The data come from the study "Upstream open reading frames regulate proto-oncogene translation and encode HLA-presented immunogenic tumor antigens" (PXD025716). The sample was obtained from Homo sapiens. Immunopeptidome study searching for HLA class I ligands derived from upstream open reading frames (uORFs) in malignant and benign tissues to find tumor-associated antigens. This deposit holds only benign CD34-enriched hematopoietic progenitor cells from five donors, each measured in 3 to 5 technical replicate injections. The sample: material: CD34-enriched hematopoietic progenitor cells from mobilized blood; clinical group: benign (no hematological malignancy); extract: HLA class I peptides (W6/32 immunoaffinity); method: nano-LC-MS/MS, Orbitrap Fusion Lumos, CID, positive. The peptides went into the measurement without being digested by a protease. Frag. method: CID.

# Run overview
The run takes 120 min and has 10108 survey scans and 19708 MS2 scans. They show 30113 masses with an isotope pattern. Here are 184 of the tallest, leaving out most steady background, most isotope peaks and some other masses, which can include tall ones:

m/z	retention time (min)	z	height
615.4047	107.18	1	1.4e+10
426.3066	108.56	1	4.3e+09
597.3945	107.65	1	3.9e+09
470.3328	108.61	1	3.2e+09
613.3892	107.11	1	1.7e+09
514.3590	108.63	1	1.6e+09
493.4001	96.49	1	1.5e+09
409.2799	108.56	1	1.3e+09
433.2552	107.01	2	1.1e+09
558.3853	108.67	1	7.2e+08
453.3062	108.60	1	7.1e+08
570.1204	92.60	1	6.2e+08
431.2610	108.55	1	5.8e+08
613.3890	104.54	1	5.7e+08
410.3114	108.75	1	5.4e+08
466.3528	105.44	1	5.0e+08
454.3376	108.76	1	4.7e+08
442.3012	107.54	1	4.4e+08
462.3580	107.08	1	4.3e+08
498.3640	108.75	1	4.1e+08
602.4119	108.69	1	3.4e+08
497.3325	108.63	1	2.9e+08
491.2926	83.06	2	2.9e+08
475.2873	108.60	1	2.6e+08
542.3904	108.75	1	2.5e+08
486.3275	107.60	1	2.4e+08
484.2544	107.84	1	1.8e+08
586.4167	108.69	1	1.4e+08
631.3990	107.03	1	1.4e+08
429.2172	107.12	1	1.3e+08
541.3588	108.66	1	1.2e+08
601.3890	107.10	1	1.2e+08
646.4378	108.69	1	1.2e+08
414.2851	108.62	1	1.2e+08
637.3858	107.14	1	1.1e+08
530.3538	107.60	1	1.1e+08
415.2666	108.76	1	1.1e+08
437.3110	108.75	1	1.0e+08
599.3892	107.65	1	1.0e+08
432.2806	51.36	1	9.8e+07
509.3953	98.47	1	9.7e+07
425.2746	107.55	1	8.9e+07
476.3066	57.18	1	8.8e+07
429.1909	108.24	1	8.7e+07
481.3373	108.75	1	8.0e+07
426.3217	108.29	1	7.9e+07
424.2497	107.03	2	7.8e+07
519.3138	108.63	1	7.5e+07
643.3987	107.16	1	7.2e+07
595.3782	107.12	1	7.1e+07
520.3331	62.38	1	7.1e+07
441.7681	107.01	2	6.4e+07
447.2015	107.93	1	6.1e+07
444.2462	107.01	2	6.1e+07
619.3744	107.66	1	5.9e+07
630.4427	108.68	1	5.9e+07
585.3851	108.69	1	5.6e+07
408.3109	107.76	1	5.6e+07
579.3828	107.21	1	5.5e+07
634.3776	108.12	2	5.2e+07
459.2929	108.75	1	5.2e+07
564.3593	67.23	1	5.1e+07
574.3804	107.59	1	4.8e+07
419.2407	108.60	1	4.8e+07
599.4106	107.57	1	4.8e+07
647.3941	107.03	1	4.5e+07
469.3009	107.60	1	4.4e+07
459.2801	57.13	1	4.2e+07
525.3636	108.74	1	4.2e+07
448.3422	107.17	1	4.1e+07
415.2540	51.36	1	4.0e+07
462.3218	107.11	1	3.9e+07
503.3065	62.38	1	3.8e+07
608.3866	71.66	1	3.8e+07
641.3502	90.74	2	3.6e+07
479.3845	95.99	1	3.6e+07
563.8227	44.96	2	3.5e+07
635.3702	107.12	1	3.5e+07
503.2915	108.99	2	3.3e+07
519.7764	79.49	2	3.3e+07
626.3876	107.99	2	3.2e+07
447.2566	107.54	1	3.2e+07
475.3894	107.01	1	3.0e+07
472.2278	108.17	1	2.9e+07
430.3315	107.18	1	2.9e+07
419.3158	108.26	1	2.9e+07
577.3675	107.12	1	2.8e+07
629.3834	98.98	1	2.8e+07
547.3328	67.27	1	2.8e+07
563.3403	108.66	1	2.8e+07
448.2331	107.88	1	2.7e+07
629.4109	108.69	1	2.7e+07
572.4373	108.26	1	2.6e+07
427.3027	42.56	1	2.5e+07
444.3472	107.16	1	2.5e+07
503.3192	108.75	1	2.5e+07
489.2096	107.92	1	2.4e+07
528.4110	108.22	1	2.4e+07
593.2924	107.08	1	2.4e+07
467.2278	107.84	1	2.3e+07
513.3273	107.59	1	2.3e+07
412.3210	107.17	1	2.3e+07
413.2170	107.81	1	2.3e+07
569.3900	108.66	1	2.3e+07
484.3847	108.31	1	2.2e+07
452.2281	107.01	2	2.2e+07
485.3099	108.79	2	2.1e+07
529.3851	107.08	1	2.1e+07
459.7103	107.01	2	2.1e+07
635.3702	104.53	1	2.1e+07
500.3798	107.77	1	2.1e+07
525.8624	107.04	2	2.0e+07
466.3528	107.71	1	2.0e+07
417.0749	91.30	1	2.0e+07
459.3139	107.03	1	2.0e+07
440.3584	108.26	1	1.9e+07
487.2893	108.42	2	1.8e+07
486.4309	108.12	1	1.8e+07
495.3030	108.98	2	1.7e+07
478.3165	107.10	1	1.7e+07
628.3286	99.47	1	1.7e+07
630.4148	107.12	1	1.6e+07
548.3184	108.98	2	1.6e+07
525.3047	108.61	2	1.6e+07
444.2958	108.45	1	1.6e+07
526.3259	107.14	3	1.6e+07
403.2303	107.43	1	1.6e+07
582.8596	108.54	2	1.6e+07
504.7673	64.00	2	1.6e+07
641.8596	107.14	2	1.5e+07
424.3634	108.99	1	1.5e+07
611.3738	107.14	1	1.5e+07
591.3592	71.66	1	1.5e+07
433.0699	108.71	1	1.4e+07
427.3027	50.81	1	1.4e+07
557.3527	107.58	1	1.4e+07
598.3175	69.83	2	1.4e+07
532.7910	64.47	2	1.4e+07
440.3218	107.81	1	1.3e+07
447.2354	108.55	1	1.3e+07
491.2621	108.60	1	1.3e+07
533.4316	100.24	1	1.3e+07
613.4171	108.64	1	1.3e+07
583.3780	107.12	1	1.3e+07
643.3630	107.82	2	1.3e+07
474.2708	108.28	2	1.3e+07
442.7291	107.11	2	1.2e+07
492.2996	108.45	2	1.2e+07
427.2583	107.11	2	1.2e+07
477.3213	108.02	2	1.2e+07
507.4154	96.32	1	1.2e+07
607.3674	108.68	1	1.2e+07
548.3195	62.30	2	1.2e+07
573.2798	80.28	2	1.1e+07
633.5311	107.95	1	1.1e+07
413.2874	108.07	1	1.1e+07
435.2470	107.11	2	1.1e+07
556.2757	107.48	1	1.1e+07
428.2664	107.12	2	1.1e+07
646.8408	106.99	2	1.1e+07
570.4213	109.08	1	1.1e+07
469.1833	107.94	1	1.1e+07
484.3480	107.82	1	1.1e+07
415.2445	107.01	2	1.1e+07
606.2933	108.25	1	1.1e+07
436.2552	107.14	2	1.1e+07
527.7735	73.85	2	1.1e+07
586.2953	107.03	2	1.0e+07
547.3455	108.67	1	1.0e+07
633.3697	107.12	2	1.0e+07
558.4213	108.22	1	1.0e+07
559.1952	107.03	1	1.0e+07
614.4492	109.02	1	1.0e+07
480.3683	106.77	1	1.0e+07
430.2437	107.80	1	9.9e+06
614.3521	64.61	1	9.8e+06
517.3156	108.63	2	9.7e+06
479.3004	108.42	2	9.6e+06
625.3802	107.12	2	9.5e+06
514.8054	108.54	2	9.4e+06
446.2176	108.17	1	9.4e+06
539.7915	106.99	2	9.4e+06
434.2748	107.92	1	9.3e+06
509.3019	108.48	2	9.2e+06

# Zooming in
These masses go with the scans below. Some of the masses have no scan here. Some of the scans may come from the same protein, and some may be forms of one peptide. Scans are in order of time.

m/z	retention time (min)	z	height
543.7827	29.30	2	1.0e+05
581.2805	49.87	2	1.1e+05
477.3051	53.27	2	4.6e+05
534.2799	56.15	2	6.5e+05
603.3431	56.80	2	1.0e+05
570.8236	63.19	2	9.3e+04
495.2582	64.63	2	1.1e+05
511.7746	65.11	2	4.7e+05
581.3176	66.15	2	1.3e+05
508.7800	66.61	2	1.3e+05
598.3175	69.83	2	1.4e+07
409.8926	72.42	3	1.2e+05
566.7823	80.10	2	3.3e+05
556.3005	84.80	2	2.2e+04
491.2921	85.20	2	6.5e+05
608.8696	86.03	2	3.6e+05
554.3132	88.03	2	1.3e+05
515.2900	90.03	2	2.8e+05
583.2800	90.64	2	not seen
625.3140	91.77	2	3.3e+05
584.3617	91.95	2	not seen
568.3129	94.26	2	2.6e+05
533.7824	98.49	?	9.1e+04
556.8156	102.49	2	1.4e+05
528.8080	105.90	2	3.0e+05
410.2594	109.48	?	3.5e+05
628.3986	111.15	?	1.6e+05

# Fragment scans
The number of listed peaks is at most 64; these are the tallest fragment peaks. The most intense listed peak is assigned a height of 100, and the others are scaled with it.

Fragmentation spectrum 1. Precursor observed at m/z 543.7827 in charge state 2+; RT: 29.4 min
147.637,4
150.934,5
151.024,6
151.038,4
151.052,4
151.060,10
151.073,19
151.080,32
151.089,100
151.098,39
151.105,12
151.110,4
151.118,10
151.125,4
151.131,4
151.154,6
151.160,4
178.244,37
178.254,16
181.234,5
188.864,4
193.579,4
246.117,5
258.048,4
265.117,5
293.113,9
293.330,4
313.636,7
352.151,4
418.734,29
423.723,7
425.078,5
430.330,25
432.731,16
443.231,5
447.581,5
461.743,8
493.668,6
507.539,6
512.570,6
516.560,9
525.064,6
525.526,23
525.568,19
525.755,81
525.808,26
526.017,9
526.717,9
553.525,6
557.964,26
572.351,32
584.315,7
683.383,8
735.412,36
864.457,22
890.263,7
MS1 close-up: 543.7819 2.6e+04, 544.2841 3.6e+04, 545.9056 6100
ID: RSKTVYEGF (probable, 90%)
Ions assigned: 352.151 = y3+ +EGF; 572.351 = b5+; 735.412 = b6+ +Y; 864.457 = b7+ +E; 432.731 = b7++; 423.723 = b7-H2O++

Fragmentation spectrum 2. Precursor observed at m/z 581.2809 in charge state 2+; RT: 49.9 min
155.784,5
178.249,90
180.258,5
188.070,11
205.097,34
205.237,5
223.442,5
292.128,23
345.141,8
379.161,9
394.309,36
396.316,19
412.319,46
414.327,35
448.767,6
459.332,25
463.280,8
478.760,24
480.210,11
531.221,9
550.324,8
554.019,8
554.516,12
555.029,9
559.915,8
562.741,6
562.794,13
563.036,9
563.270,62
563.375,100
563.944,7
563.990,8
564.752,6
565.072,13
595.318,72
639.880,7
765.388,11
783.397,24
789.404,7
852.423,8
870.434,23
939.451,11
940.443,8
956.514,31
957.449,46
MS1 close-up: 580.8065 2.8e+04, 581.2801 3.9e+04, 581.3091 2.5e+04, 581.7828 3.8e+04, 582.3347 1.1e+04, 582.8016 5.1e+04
ID: GSSHLISTSSW (secure, 99%)
Ions assigned: 205.097 = y1+ +W; 292.128 = y2+ +S; 379.161 = y3+ +S; 480.210 = y4+ +T; 595.318 = b6+; 783.397 = b8+ +ST; 870.434 = b9+ +S; 765.388 = b8-H2O+; 852.423 = b9-H2O+; 939.451 = b10-H2O+

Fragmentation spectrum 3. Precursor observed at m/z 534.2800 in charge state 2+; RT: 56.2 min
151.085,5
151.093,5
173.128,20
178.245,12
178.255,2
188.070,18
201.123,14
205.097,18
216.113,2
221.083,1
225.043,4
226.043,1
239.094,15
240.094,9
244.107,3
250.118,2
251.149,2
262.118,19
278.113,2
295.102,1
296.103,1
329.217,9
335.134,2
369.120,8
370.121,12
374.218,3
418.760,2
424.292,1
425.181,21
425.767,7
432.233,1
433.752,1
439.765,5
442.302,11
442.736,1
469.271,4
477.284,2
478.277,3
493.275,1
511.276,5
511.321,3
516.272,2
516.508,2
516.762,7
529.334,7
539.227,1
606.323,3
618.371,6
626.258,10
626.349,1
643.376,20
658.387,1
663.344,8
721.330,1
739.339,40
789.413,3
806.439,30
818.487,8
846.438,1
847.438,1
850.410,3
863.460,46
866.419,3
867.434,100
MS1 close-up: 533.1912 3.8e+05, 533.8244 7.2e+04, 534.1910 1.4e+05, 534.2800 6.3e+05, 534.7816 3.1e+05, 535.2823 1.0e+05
ID: TVKISNYGW (secure, 99%)
Ions assigned: 205.097 = y1+ +W; 262.118 = y2+ +G; 425.181 = y3+ +Y; 539.227 = y4+ +N; 626.258 = y5+ +S; 739.339 = y6+ +I; 867.434 = y7+ +K; 201.123 = b2+ +TV; 329.217 = b3+ +K; 442.302 = b4+ +I; 529.334 = b5+ +S; 643.376 = b6+ +N; 806.439 = b7+ +Y; 863.460 = b8+ +G; 432.233 = b8++; 244.107 = y2-H2O+; 721.330 = y6-H2O+; 850.410 = y7-NH3+; 424.292 = b4-H2O+; 511.321 = b5-H2O+; 626.349 = b6-NH3+; 789.413 = b7-NH3+; 846.438 = b8-NH3+; 173.128 = a2+; 250.118 = int(NY-CO); 278.113 = int(NY); 335.134 = int(NYG); 847.438 = b8-NH3+ M+1

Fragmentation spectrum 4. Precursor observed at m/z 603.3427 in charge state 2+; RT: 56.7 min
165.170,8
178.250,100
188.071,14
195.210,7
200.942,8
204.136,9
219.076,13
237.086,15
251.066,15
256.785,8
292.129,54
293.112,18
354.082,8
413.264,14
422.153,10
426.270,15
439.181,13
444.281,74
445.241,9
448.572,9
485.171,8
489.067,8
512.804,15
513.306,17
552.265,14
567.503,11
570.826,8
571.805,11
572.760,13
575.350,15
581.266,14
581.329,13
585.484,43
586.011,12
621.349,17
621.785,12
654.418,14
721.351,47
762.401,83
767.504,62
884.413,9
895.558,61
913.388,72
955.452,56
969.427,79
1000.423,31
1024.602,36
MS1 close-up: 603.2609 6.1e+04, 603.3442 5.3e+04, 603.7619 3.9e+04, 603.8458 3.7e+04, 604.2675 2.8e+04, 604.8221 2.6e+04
ID: KTLTPIIQEY (secure, 99%)
Ions assigned: 439.181 = y3+ +QEY; 552.265 = y4+ +I; 762.401 = y6+ +PI; 444.281 = b4+; 654.418 = b6+ +PI; 767.504 = b7+ +I; 895.558 = b8+ +Q; 1024.602 = b9+ +E; 512.804 = b9++; 293.112 = y2-H2O+; 422.153 = y3-NH3+; 426.270 = b4-H2O+; 581.329 = int(PIIQE); 513.306 = b9++ M+1

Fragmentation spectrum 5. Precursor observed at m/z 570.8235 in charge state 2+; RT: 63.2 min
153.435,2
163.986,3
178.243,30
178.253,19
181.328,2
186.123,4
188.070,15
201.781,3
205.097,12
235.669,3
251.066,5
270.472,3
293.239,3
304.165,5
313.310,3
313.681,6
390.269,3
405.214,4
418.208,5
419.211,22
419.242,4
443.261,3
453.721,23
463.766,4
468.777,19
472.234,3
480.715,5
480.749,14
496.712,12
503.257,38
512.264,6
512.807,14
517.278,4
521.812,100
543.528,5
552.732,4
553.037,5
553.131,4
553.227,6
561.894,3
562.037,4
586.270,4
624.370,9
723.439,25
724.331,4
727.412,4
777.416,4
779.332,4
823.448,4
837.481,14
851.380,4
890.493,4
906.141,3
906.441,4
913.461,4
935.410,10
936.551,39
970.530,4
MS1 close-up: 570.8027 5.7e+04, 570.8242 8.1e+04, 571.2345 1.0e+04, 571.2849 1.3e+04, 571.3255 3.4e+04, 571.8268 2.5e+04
ID: VAKDPIVNVW (secure, 99%)
Ions assigned: 205.097 = y1+ +W; 304.165 = y2+ +V; 418.208 = y3+ +N; 517.278 = y4+ +V; 727.412 = y6+ +PI; 970.530 = y8+ +KD; 624.370 = b6+; 723.439 = b7+ +V; 837.481 = b8+ +N; 419.242 = b8++; 936.551 = b9+ +V; 468.777 = b9++

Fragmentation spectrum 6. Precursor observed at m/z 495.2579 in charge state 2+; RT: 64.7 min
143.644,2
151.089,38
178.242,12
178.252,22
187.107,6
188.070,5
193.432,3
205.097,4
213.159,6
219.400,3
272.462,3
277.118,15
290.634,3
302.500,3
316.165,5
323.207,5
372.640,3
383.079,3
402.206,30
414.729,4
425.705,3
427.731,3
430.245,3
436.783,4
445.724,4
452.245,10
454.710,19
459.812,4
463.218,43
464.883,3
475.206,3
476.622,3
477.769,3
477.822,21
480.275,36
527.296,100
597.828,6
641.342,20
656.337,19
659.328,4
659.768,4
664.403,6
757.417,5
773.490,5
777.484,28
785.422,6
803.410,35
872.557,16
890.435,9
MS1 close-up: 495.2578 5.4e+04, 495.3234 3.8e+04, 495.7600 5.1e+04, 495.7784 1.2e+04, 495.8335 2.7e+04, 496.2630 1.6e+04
ID: VSFEPPKW (secure, 99%)
Ions assigned: 205.097 = y1+ +W; 430.245 = y3+ +PK; 527.296 = y4+ +P; 656.337 = y5+ +E; 803.410 = y6+ +F; 402.206 = y6++; 890.435 = y7+ +S; 445.724 = y7++; 187.107 = b2+ +VS; 463.218 = b4+ +FE; 785.422 = b7+ +PPK; 316.165 = b3-H2O+; 277.118 = int(FE); 323.207 = int(PPK)

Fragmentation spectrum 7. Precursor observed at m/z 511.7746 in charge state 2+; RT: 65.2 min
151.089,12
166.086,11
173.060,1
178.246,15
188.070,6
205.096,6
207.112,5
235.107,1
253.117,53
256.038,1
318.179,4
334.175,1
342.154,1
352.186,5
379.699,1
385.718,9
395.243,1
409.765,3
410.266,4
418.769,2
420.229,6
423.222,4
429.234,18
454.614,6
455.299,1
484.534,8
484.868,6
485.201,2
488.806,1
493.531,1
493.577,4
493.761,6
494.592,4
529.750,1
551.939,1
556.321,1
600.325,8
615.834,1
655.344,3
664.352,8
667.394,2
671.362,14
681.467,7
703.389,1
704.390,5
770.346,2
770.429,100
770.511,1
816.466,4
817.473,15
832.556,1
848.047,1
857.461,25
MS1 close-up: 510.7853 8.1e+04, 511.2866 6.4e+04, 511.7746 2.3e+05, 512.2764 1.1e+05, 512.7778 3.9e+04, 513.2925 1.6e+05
ID: RVASWAVSF (secure, 99%)
Ions assigned: 166.086 = y1+ +F; 253.117 = y2+ +S; 352.186 = y3+ +V; 423.222 = y4+ +A; 600.325 = b5+; 671.362 = b6+ +A; 770.429 = b7+ +V; 385.718 = b7++; 857.461 = b8+ +S; 429.234 = b8++; 235.107 = y2-H2O+; 334.175 = y3-H2O+; 420.229 = b8-H2O++

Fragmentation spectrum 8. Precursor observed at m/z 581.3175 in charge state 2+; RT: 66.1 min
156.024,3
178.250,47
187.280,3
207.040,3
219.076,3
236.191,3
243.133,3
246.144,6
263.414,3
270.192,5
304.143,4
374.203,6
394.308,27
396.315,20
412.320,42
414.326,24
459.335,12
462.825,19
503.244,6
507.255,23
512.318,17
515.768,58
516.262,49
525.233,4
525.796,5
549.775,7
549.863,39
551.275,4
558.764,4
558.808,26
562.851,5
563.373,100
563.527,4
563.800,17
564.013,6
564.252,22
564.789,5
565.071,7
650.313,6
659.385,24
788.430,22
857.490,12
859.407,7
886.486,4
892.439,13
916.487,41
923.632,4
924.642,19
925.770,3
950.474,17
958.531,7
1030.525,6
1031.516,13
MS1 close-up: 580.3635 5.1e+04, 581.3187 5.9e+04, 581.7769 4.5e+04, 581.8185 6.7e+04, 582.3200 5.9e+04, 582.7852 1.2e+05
ID: LRIEFEQNL (secure, 99%)
Ions assigned: 246.144 = y2+ +NL; 374.203 = y3+ +Q; 503.244 = y4+ +E; 650.313 = y5+ +F; 892.439 = y7+ +IE; 270.192 = b2+ +LR; 512.318 = b4+ +IE; 659.385 = b5+ +F; 788.430 = b6+ +E; 916.487 = b7+ +Q; 1030.525 = b8+ +N; 515.768 = b8++; 1031.516 = y8-NH3+; 516.262 = y8-NH3++; 507.255 = b8-NH3++

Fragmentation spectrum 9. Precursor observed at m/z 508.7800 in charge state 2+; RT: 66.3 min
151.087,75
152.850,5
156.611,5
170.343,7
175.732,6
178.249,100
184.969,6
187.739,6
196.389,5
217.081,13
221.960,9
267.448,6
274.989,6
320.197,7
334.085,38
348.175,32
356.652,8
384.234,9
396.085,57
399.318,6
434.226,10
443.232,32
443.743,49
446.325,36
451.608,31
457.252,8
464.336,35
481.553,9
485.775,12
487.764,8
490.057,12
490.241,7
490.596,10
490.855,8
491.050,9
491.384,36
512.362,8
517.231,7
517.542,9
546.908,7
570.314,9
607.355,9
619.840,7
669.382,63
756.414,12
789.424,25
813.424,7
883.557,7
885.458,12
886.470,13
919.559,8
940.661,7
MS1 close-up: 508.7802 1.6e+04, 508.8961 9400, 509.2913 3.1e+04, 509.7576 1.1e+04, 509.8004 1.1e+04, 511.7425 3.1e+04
ID: NLRWVSEL (secure, 99%)
Ions assigned: 348.175 = y3+ +SEL; 789.424 = y6+ +RWV; 384.234 = b3+ +NLR; 570.314 = b4+ +W; 669.382 = b5+ +V; 756.414 = b6+ +S; 885.458 = b7+ +E; 443.232 = b7++; 434.226 = b7-H2O++

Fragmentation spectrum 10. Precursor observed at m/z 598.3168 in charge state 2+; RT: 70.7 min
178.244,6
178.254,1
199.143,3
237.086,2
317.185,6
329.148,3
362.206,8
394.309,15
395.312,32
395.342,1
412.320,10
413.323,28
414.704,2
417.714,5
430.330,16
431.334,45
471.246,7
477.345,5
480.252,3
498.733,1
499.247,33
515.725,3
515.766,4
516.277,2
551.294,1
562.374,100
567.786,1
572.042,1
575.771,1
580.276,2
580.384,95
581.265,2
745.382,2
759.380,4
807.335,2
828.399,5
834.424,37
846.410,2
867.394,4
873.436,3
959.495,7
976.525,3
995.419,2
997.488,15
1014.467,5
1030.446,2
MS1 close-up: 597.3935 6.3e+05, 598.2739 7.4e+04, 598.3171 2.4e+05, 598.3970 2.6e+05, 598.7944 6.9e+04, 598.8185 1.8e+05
ID: VVYPWTQRF (probable, 90%)
Ions assigned: 551.294 = y4+; 834.424 = y6+ +PW; 417.714 = y6++; 997.488 = y7+ +Y; 499.247 = y7++; 199.143 = b2+ +VV; 362.206 = b3+ +Y

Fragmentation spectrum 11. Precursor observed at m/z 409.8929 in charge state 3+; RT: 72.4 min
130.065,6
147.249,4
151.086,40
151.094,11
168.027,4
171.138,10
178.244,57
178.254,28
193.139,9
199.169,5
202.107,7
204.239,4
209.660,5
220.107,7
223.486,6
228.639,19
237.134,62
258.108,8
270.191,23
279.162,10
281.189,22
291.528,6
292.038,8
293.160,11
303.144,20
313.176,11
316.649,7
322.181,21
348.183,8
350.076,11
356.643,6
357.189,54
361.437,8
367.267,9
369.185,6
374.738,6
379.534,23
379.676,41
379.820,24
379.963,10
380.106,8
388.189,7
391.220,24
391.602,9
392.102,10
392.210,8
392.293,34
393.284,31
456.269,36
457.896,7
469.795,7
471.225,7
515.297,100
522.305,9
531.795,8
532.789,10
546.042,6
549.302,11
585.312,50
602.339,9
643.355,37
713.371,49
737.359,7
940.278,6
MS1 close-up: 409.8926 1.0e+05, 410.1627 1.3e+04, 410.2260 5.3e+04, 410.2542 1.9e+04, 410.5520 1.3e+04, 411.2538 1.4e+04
ID: RLWEQLVHF (secure, 99%)
Ions assigned: 303.144 = y2+ +HF; 515.297 = y4+ +LV; 643.355 = y5+ +Q; 322.181 = y5++; 270.191 = b2+ +RL; 456.269 = b3+ +W; 228.639 = b3++; 585.312 = b4+ +E; 293.160 = b4++; 713.371 = b5+ +Q; 357.189 = b5++; 531.795 = b8++ +LVH; 471.225 = y7-NH3++; 348.183 = b5-H2O++

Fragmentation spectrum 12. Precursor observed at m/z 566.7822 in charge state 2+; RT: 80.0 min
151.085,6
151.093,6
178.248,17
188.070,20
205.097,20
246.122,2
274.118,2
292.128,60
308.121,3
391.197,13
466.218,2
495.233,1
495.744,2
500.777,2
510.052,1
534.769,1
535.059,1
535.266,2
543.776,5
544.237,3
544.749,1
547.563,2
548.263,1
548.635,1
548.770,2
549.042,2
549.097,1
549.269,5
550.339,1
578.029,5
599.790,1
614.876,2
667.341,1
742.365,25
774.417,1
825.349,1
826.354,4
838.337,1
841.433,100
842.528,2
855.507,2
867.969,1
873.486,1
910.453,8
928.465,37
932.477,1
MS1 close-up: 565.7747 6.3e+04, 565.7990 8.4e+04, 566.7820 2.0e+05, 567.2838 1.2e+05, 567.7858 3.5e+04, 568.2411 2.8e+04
ID: AAWHYLVSW (secure, 99%)
Ions assigned: 205.097 = y1+ +W; 292.128 = y2+ +S; 391.197 = y3+ +V; 667.341 = y5+ +YL; 495.744 = y7++ +WH; 466.218 = b4+; 742.365 = b6+ +YL; 841.433 = b7+ +V; 928.465 = b8+ +S; 274.118 = y2-H2O+; 910.453 = b8-H2O+

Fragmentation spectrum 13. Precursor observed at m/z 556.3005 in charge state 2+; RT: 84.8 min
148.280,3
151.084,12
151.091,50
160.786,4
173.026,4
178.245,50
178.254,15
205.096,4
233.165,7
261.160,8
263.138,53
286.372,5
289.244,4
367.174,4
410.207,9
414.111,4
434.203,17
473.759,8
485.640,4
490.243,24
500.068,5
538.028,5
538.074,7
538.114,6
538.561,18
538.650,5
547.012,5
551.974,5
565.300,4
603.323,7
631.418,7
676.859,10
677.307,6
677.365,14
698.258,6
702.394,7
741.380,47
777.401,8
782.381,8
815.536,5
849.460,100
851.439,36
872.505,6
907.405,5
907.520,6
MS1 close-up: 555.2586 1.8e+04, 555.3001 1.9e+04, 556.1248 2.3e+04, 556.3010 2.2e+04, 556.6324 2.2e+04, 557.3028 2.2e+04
ID: FLGERVFPF (secure, 99%)
Ions assigned: 263.138 = y2+ +PF; 410.207 = y3+ +F; 851.439 = y7+; 261.160 = b2+ +FL; 603.323 = b5+ +GER; 702.394 = b6+ +V; 849.460 = b7+ +F; 473.759 = b8++ +P; 233.165 = a2+

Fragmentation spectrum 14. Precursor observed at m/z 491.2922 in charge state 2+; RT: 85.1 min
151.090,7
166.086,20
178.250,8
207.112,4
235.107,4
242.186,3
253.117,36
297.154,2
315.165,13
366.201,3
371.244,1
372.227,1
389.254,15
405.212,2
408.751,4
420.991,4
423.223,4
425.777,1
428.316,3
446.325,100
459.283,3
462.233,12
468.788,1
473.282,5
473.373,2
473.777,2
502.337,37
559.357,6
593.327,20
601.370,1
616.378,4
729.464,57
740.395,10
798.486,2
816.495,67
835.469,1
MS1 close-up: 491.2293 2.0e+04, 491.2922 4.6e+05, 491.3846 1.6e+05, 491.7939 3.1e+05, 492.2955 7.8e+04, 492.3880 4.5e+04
ID: KLFIGGLSF (secure, 99%)
Ions assigned: 166.086 = y1+ +F; 253.117 = y2+ +S; 366.201 = y3+ +L; 423.223 = y4+ +G; 593.327 = y6+ +IG; 740.395 = y7+ +F; 242.186 = b2+ +KL; 389.254 = b3+ +F; 502.337 = b4+ +I; 559.357 = b5+ +G; 616.378 = b6+ +G; 729.464 = b7+ +L; 816.495 = b8+ +S; 408.751 = b8++; 235.107 = y2-H2O+; 405.212 = y4-H2O+; 462.233 = y5-H2O+; 835.469 = y8-H2O+; 371.244 = b3-H2O+; 372.227 = b3-NH3+; 798.486 = b8-H2O+; 315.165 = int(GGLS)

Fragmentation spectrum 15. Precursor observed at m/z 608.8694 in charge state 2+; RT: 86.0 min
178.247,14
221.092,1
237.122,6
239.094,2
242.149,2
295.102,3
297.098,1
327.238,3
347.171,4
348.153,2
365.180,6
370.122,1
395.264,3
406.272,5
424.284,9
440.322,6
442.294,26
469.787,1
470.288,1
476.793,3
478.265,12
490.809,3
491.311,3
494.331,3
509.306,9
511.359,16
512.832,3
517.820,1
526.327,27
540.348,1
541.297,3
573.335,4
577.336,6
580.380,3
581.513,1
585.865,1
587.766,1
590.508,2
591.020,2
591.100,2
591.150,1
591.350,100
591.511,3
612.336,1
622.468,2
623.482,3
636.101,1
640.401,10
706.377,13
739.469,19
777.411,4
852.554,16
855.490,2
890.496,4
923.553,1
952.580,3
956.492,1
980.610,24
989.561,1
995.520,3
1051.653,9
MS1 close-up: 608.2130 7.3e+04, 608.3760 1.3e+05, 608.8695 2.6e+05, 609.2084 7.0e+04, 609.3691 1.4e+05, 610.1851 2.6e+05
ID: KVVLAEVIQAF (secure, 99%)
Ions assigned: 237.122 = y2+ +AF; 365.180 = y3+ +Q; 478.265 = y4+ +I; 577.336 = y5+ +V; 706.377 = y6+ +E; 777.411 = y7+ +A; 890.496 = y8+ +L; 989.561 = y9+ +V; 327.238 = b3+ +KVV; 440.322 = b4+ +L; 511.359 = b5+ +A; 640.401 = b6+ +E; 739.469 = b7+ +V; 852.554 = b8+ +I; 980.610 = b9+ +Q; 490.809 = b9++; 1051.653 = b10+ +A; 526.327 = b10++; 347.171 = y3-H2O+; 348.153 = y3-NH3+; 494.331 = b5-NH3+; 517.820 = b10-NH3++; 242.149 = int(IQ); 491.311 = b9++ M+1

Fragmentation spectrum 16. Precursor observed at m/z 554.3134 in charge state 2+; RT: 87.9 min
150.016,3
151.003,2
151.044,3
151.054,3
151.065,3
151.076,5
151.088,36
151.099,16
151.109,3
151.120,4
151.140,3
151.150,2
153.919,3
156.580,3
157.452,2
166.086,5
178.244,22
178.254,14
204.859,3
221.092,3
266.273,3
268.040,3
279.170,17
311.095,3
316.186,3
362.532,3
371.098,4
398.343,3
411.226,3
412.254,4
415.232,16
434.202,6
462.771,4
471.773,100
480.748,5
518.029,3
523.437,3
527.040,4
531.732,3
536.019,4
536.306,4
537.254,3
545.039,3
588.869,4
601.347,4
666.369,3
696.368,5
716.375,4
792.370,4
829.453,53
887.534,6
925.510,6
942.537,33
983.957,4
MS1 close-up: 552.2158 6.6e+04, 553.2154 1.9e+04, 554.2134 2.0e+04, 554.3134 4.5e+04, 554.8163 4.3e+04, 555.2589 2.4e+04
ID: RTFPVDILF (secure, 98%)
Ions assigned: 166.086 = y1+ +F; 279.170 = y2+ +L; 601.347 = b5+; 716.375 = b6+ +D; 829.453 = b7+ +I; 415.232 = b7++; 942.537 = b8+ +L; 471.773 = b8++; 925.510 = b8-NH3+; 462.771 = b8-H2O++

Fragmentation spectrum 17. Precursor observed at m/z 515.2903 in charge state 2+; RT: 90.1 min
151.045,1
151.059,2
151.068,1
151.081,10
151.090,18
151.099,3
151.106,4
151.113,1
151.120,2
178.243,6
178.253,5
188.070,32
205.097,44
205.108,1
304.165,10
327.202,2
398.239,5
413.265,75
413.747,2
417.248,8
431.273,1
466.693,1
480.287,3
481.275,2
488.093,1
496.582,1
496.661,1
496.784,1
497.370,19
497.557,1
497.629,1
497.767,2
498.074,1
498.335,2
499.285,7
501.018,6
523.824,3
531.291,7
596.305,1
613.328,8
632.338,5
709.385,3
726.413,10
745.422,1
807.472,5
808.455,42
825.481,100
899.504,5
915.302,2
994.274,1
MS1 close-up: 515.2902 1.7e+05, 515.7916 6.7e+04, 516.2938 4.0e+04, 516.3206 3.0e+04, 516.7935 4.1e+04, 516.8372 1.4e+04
ID: VANLTNLVW (secure, 99%)
Ions assigned: 205.097 = y1+ +W; 304.165 = y2+ +V; 417.248 = y3+ +L; 531.291 = y4+ +N; 632.338 = y5+ +T; 745.422 = y6+ +L; 398.239 = b4+; 499.285 = b5+ +T; 613.328 = b6+ +N; 726.413 = b7+ +L; 825.481 = b8+ +V; 481.275 = b5-H2O+; 596.305 = b6-NH3+; 709.385 = b7-NH3+; 807.472 = b8-H2O+; 808.455 = b8-NH3+; 327.202 = int(NLV)

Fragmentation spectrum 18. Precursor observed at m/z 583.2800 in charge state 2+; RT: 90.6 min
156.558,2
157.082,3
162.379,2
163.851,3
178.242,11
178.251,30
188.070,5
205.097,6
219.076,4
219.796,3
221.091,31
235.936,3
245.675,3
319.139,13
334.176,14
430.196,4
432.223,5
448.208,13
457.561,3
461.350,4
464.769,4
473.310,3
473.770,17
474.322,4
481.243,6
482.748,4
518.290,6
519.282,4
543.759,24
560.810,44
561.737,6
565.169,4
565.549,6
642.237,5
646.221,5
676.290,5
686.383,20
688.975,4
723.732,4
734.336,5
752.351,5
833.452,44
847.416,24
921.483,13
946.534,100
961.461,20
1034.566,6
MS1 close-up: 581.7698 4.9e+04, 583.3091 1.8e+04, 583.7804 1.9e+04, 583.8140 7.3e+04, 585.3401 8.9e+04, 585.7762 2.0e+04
ID: TLFQDEINW (probable, 90%)
Ions assigned: 205.097 = y1+ +W; 319.139 = y2+ +N; 432.223 = y3+ +I; 676.290 = y5+ +DE; 734.336 = b6+; 847.416 = b7+ +I; 961.461 = b8+ +N

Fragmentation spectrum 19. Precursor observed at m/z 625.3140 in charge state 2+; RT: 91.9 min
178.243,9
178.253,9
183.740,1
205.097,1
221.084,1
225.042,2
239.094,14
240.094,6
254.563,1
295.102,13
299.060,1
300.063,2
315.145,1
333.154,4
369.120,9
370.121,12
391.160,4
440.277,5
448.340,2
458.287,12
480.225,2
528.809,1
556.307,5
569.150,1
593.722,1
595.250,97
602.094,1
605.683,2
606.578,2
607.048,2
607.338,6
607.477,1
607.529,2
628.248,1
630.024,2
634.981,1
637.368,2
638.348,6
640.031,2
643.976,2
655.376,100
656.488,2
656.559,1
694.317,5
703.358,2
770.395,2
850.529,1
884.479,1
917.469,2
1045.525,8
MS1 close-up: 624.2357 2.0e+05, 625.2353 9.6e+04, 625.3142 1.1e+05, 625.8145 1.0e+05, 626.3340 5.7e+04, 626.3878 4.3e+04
ID: VTNQLVDFQW (secure, 99%)
Ions assigned: 205.097 = y1+ +W; 333.154 = y2+ +Q; 480.225 = y3+ +F; 595.250 = y4+ +D; 694.317 = y5+ +V; 556.307 = b5+; 655.376 = b6+ +V; 770.395 = b7+ +D; 917.469 = b8+ +F; 1045.525 = b9+ +Q; 315.145 = y2-H2O+; 637.368 = b6-H2O+; 638.348 = b6-NH3+; 391.160 = int(DFQ)

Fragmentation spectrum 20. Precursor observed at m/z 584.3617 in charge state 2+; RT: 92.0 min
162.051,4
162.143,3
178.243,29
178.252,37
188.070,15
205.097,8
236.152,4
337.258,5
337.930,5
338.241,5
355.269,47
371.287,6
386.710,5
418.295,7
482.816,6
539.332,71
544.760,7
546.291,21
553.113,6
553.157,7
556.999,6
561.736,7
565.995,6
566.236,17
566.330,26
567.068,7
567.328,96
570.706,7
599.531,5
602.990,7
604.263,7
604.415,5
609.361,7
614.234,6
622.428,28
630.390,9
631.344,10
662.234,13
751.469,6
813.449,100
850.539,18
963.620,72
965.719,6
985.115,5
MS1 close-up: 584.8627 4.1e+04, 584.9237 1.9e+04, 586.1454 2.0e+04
ID: KLLPGIEVLW (secure, 99%)
Ions assigned: 205.097 = y1+ +W; 546.291 = y4+ +EVL; 813.449 = y7+ +PGI; 355.269 = b3+ +KLL; 622.428 = b6+ +PGI; 751.469 = b7+ +E; 850.539 = b8+ +V; 963.620 = b9+ +L; 337.258 = b3-H2O+; 338.241 = b3-NH3+; 604.415 = b6-H2O+; 609.361 = int(PGIEVL)

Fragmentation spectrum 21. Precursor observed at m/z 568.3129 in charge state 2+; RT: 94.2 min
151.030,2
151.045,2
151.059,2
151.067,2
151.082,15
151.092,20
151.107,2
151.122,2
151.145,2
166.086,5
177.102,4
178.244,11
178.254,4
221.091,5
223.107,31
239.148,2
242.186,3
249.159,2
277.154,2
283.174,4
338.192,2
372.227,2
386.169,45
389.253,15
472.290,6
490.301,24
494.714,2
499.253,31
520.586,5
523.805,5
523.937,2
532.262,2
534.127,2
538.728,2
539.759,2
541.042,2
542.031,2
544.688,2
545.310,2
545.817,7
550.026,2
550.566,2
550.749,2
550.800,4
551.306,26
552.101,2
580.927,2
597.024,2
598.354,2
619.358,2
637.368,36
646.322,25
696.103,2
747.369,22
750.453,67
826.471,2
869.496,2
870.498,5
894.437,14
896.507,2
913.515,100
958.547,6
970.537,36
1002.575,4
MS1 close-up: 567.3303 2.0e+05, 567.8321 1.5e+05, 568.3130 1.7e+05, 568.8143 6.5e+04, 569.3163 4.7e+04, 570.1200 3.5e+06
ID: KIFTFLYGF (secure, 99%)
Ions assigned: 166.086 = y1+ +F; 223.107 = y2+ +G; 386.169 = y3+ +Y; 499.253 = y4+ +L; 646.322 = y5+ +F; 747.369 = y6+ +T; 894.437 = y7+ +F; 242.186 = b2+ +KI; 389.253 = b3+ +F; 490.301 = b4+ +T; 637.368 = b5+ +F; 750.453 = b6+ +L; 913.515 = b7+ +Y; 970.537 = b8+ +G; 372.227 = b3-NH3+; 472.290 = b4-H2O+; 619.358 = b5-H2O+; 221.091 = int(YG); 249.159 = int(LY-CO); 277.154 = int(LY)

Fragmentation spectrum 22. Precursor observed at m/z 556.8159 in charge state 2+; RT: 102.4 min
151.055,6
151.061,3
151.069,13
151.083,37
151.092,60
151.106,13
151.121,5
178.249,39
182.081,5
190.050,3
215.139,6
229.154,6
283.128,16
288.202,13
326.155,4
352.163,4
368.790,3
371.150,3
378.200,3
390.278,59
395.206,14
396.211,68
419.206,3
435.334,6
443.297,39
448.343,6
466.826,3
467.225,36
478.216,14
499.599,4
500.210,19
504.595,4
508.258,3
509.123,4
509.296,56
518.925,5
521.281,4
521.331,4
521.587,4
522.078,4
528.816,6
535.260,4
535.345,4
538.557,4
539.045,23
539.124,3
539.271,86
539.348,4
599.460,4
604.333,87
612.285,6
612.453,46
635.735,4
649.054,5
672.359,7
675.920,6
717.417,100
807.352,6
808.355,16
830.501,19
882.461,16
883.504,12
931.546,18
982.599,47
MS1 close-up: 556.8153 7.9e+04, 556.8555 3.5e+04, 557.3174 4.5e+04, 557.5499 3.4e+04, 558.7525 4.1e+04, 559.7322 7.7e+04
ID: LVDLYILTY (secure, 99%)
Ions assigned: 182.081 = y1+ +Y; 283.128 = y2+ +T; 396.211 = y3+ +L; 509.296 = y4+ +I; 672.359 = y5+ +Y; 604.333 = b5+; 717.417 = b6+ +I; 830.501 = b7+ +L; 931.546 = b8+ +T; 378.200 = y3-H2O+; 882.461 = y7-H2O+

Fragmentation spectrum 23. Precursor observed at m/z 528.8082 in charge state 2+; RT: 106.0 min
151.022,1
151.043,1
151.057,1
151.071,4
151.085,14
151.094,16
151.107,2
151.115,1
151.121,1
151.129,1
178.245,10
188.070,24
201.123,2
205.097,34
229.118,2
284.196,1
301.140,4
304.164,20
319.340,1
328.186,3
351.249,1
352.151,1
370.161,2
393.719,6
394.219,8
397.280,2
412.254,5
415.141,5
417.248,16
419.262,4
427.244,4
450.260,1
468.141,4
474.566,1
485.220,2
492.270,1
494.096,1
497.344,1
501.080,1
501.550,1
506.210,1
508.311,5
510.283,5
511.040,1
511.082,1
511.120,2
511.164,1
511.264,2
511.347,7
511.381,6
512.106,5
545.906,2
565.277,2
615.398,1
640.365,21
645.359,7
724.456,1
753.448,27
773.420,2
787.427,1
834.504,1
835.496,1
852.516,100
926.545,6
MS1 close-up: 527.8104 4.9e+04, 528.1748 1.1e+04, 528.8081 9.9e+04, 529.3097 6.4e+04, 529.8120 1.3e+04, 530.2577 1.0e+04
ID: AVLQLDIVW (secure, 99%)
Ions assigned: 205.097 = y1+ +W; 304.164 = y2+ +V; 417.248 = y3+ +I; 645.359 = y5+ +LD; 773.420 = y6+ +Q; 284.196 = b3+ +AVL; 412.254 = b4+ +Q; 640.365 = b6+ +LD; 753.448 = b7+ +I; 852.516 = b8+ +V; 508.311 = b5-NH3+; 834.504 = b8-H2O+; 835.496 = b8-NH3+; 201.123 = int(LD-CO); 229.118 = int(LD); 328.186 = int(DIV)

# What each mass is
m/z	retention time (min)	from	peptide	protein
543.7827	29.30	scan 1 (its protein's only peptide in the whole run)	RSKTVYEGF	FANCL (rests on one peptide)
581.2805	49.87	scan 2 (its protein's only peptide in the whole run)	GSSHLISTSSW	CEP350 (rests on one peptide)
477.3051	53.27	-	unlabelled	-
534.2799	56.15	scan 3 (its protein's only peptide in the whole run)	TVKISNYGW	CACYBP (rests on one peptide)
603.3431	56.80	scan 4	KTLTPIIQEY	PDCD4
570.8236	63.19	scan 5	VAKDPIVNVW	EIF3I
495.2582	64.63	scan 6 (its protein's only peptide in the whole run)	VSFEPPKW	OAS2 (rests on one peptide)
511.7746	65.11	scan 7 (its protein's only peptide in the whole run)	RVASWAVSF	RGS12 (rests on one peptide)
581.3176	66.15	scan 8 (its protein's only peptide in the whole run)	LRIEFEQNL	RNF40 (rests on one peptide)
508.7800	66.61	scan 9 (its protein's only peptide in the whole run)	NLRWVSEL	PCM1 (rests on one peptide)
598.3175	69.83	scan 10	VVYPWTQRF	HBD (or a close relative)
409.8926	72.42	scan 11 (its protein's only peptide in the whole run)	RLWEQLVHF	PSMG4 (rests on one peptide)
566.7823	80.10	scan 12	AAWHYLVSW	USP11
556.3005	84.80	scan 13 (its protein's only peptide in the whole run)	FLGERVFPF	TRIM41 (rests on one peptide)
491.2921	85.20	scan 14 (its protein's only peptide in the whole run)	KLFIGGLSF	HNRNPA1 (or a close relative) (rests on one peptide)
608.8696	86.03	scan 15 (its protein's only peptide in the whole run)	KVVLAEVIQAF	C12orf57 (rests on one peptide)
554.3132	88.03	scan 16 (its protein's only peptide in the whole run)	RTFPVDILF	DHX38 (rests on one peptide)
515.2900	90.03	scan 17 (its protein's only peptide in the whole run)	VANLTNLVW	SMARCA2 (rests on one peptide)
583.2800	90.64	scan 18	TLFQDEINW	USP11
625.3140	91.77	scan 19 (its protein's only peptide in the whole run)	VTNQLVDFQW	COMMD6 (rests on one peptide)
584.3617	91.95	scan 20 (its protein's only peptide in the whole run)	KLLPGIEVLW	OGA (rests on one peptide)
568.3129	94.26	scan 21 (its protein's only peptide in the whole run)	KIFTFLYGF	NDC80 (rests on one peptide)
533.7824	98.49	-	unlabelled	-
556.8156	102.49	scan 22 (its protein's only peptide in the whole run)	LVDLYILTY	CNOT10 (rests on one peptide)
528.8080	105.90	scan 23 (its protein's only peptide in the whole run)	AVLQLDIVW	NUB1 (rests on one peptide)
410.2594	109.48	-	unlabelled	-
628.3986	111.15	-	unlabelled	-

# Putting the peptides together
- Scans 12 and 18: 2 peptides of Ubiquitin carboxyl-terminal hydrolase 11 (USP11, P51784). These scans cover residues 135-143 and 161-169 of its 963 residues.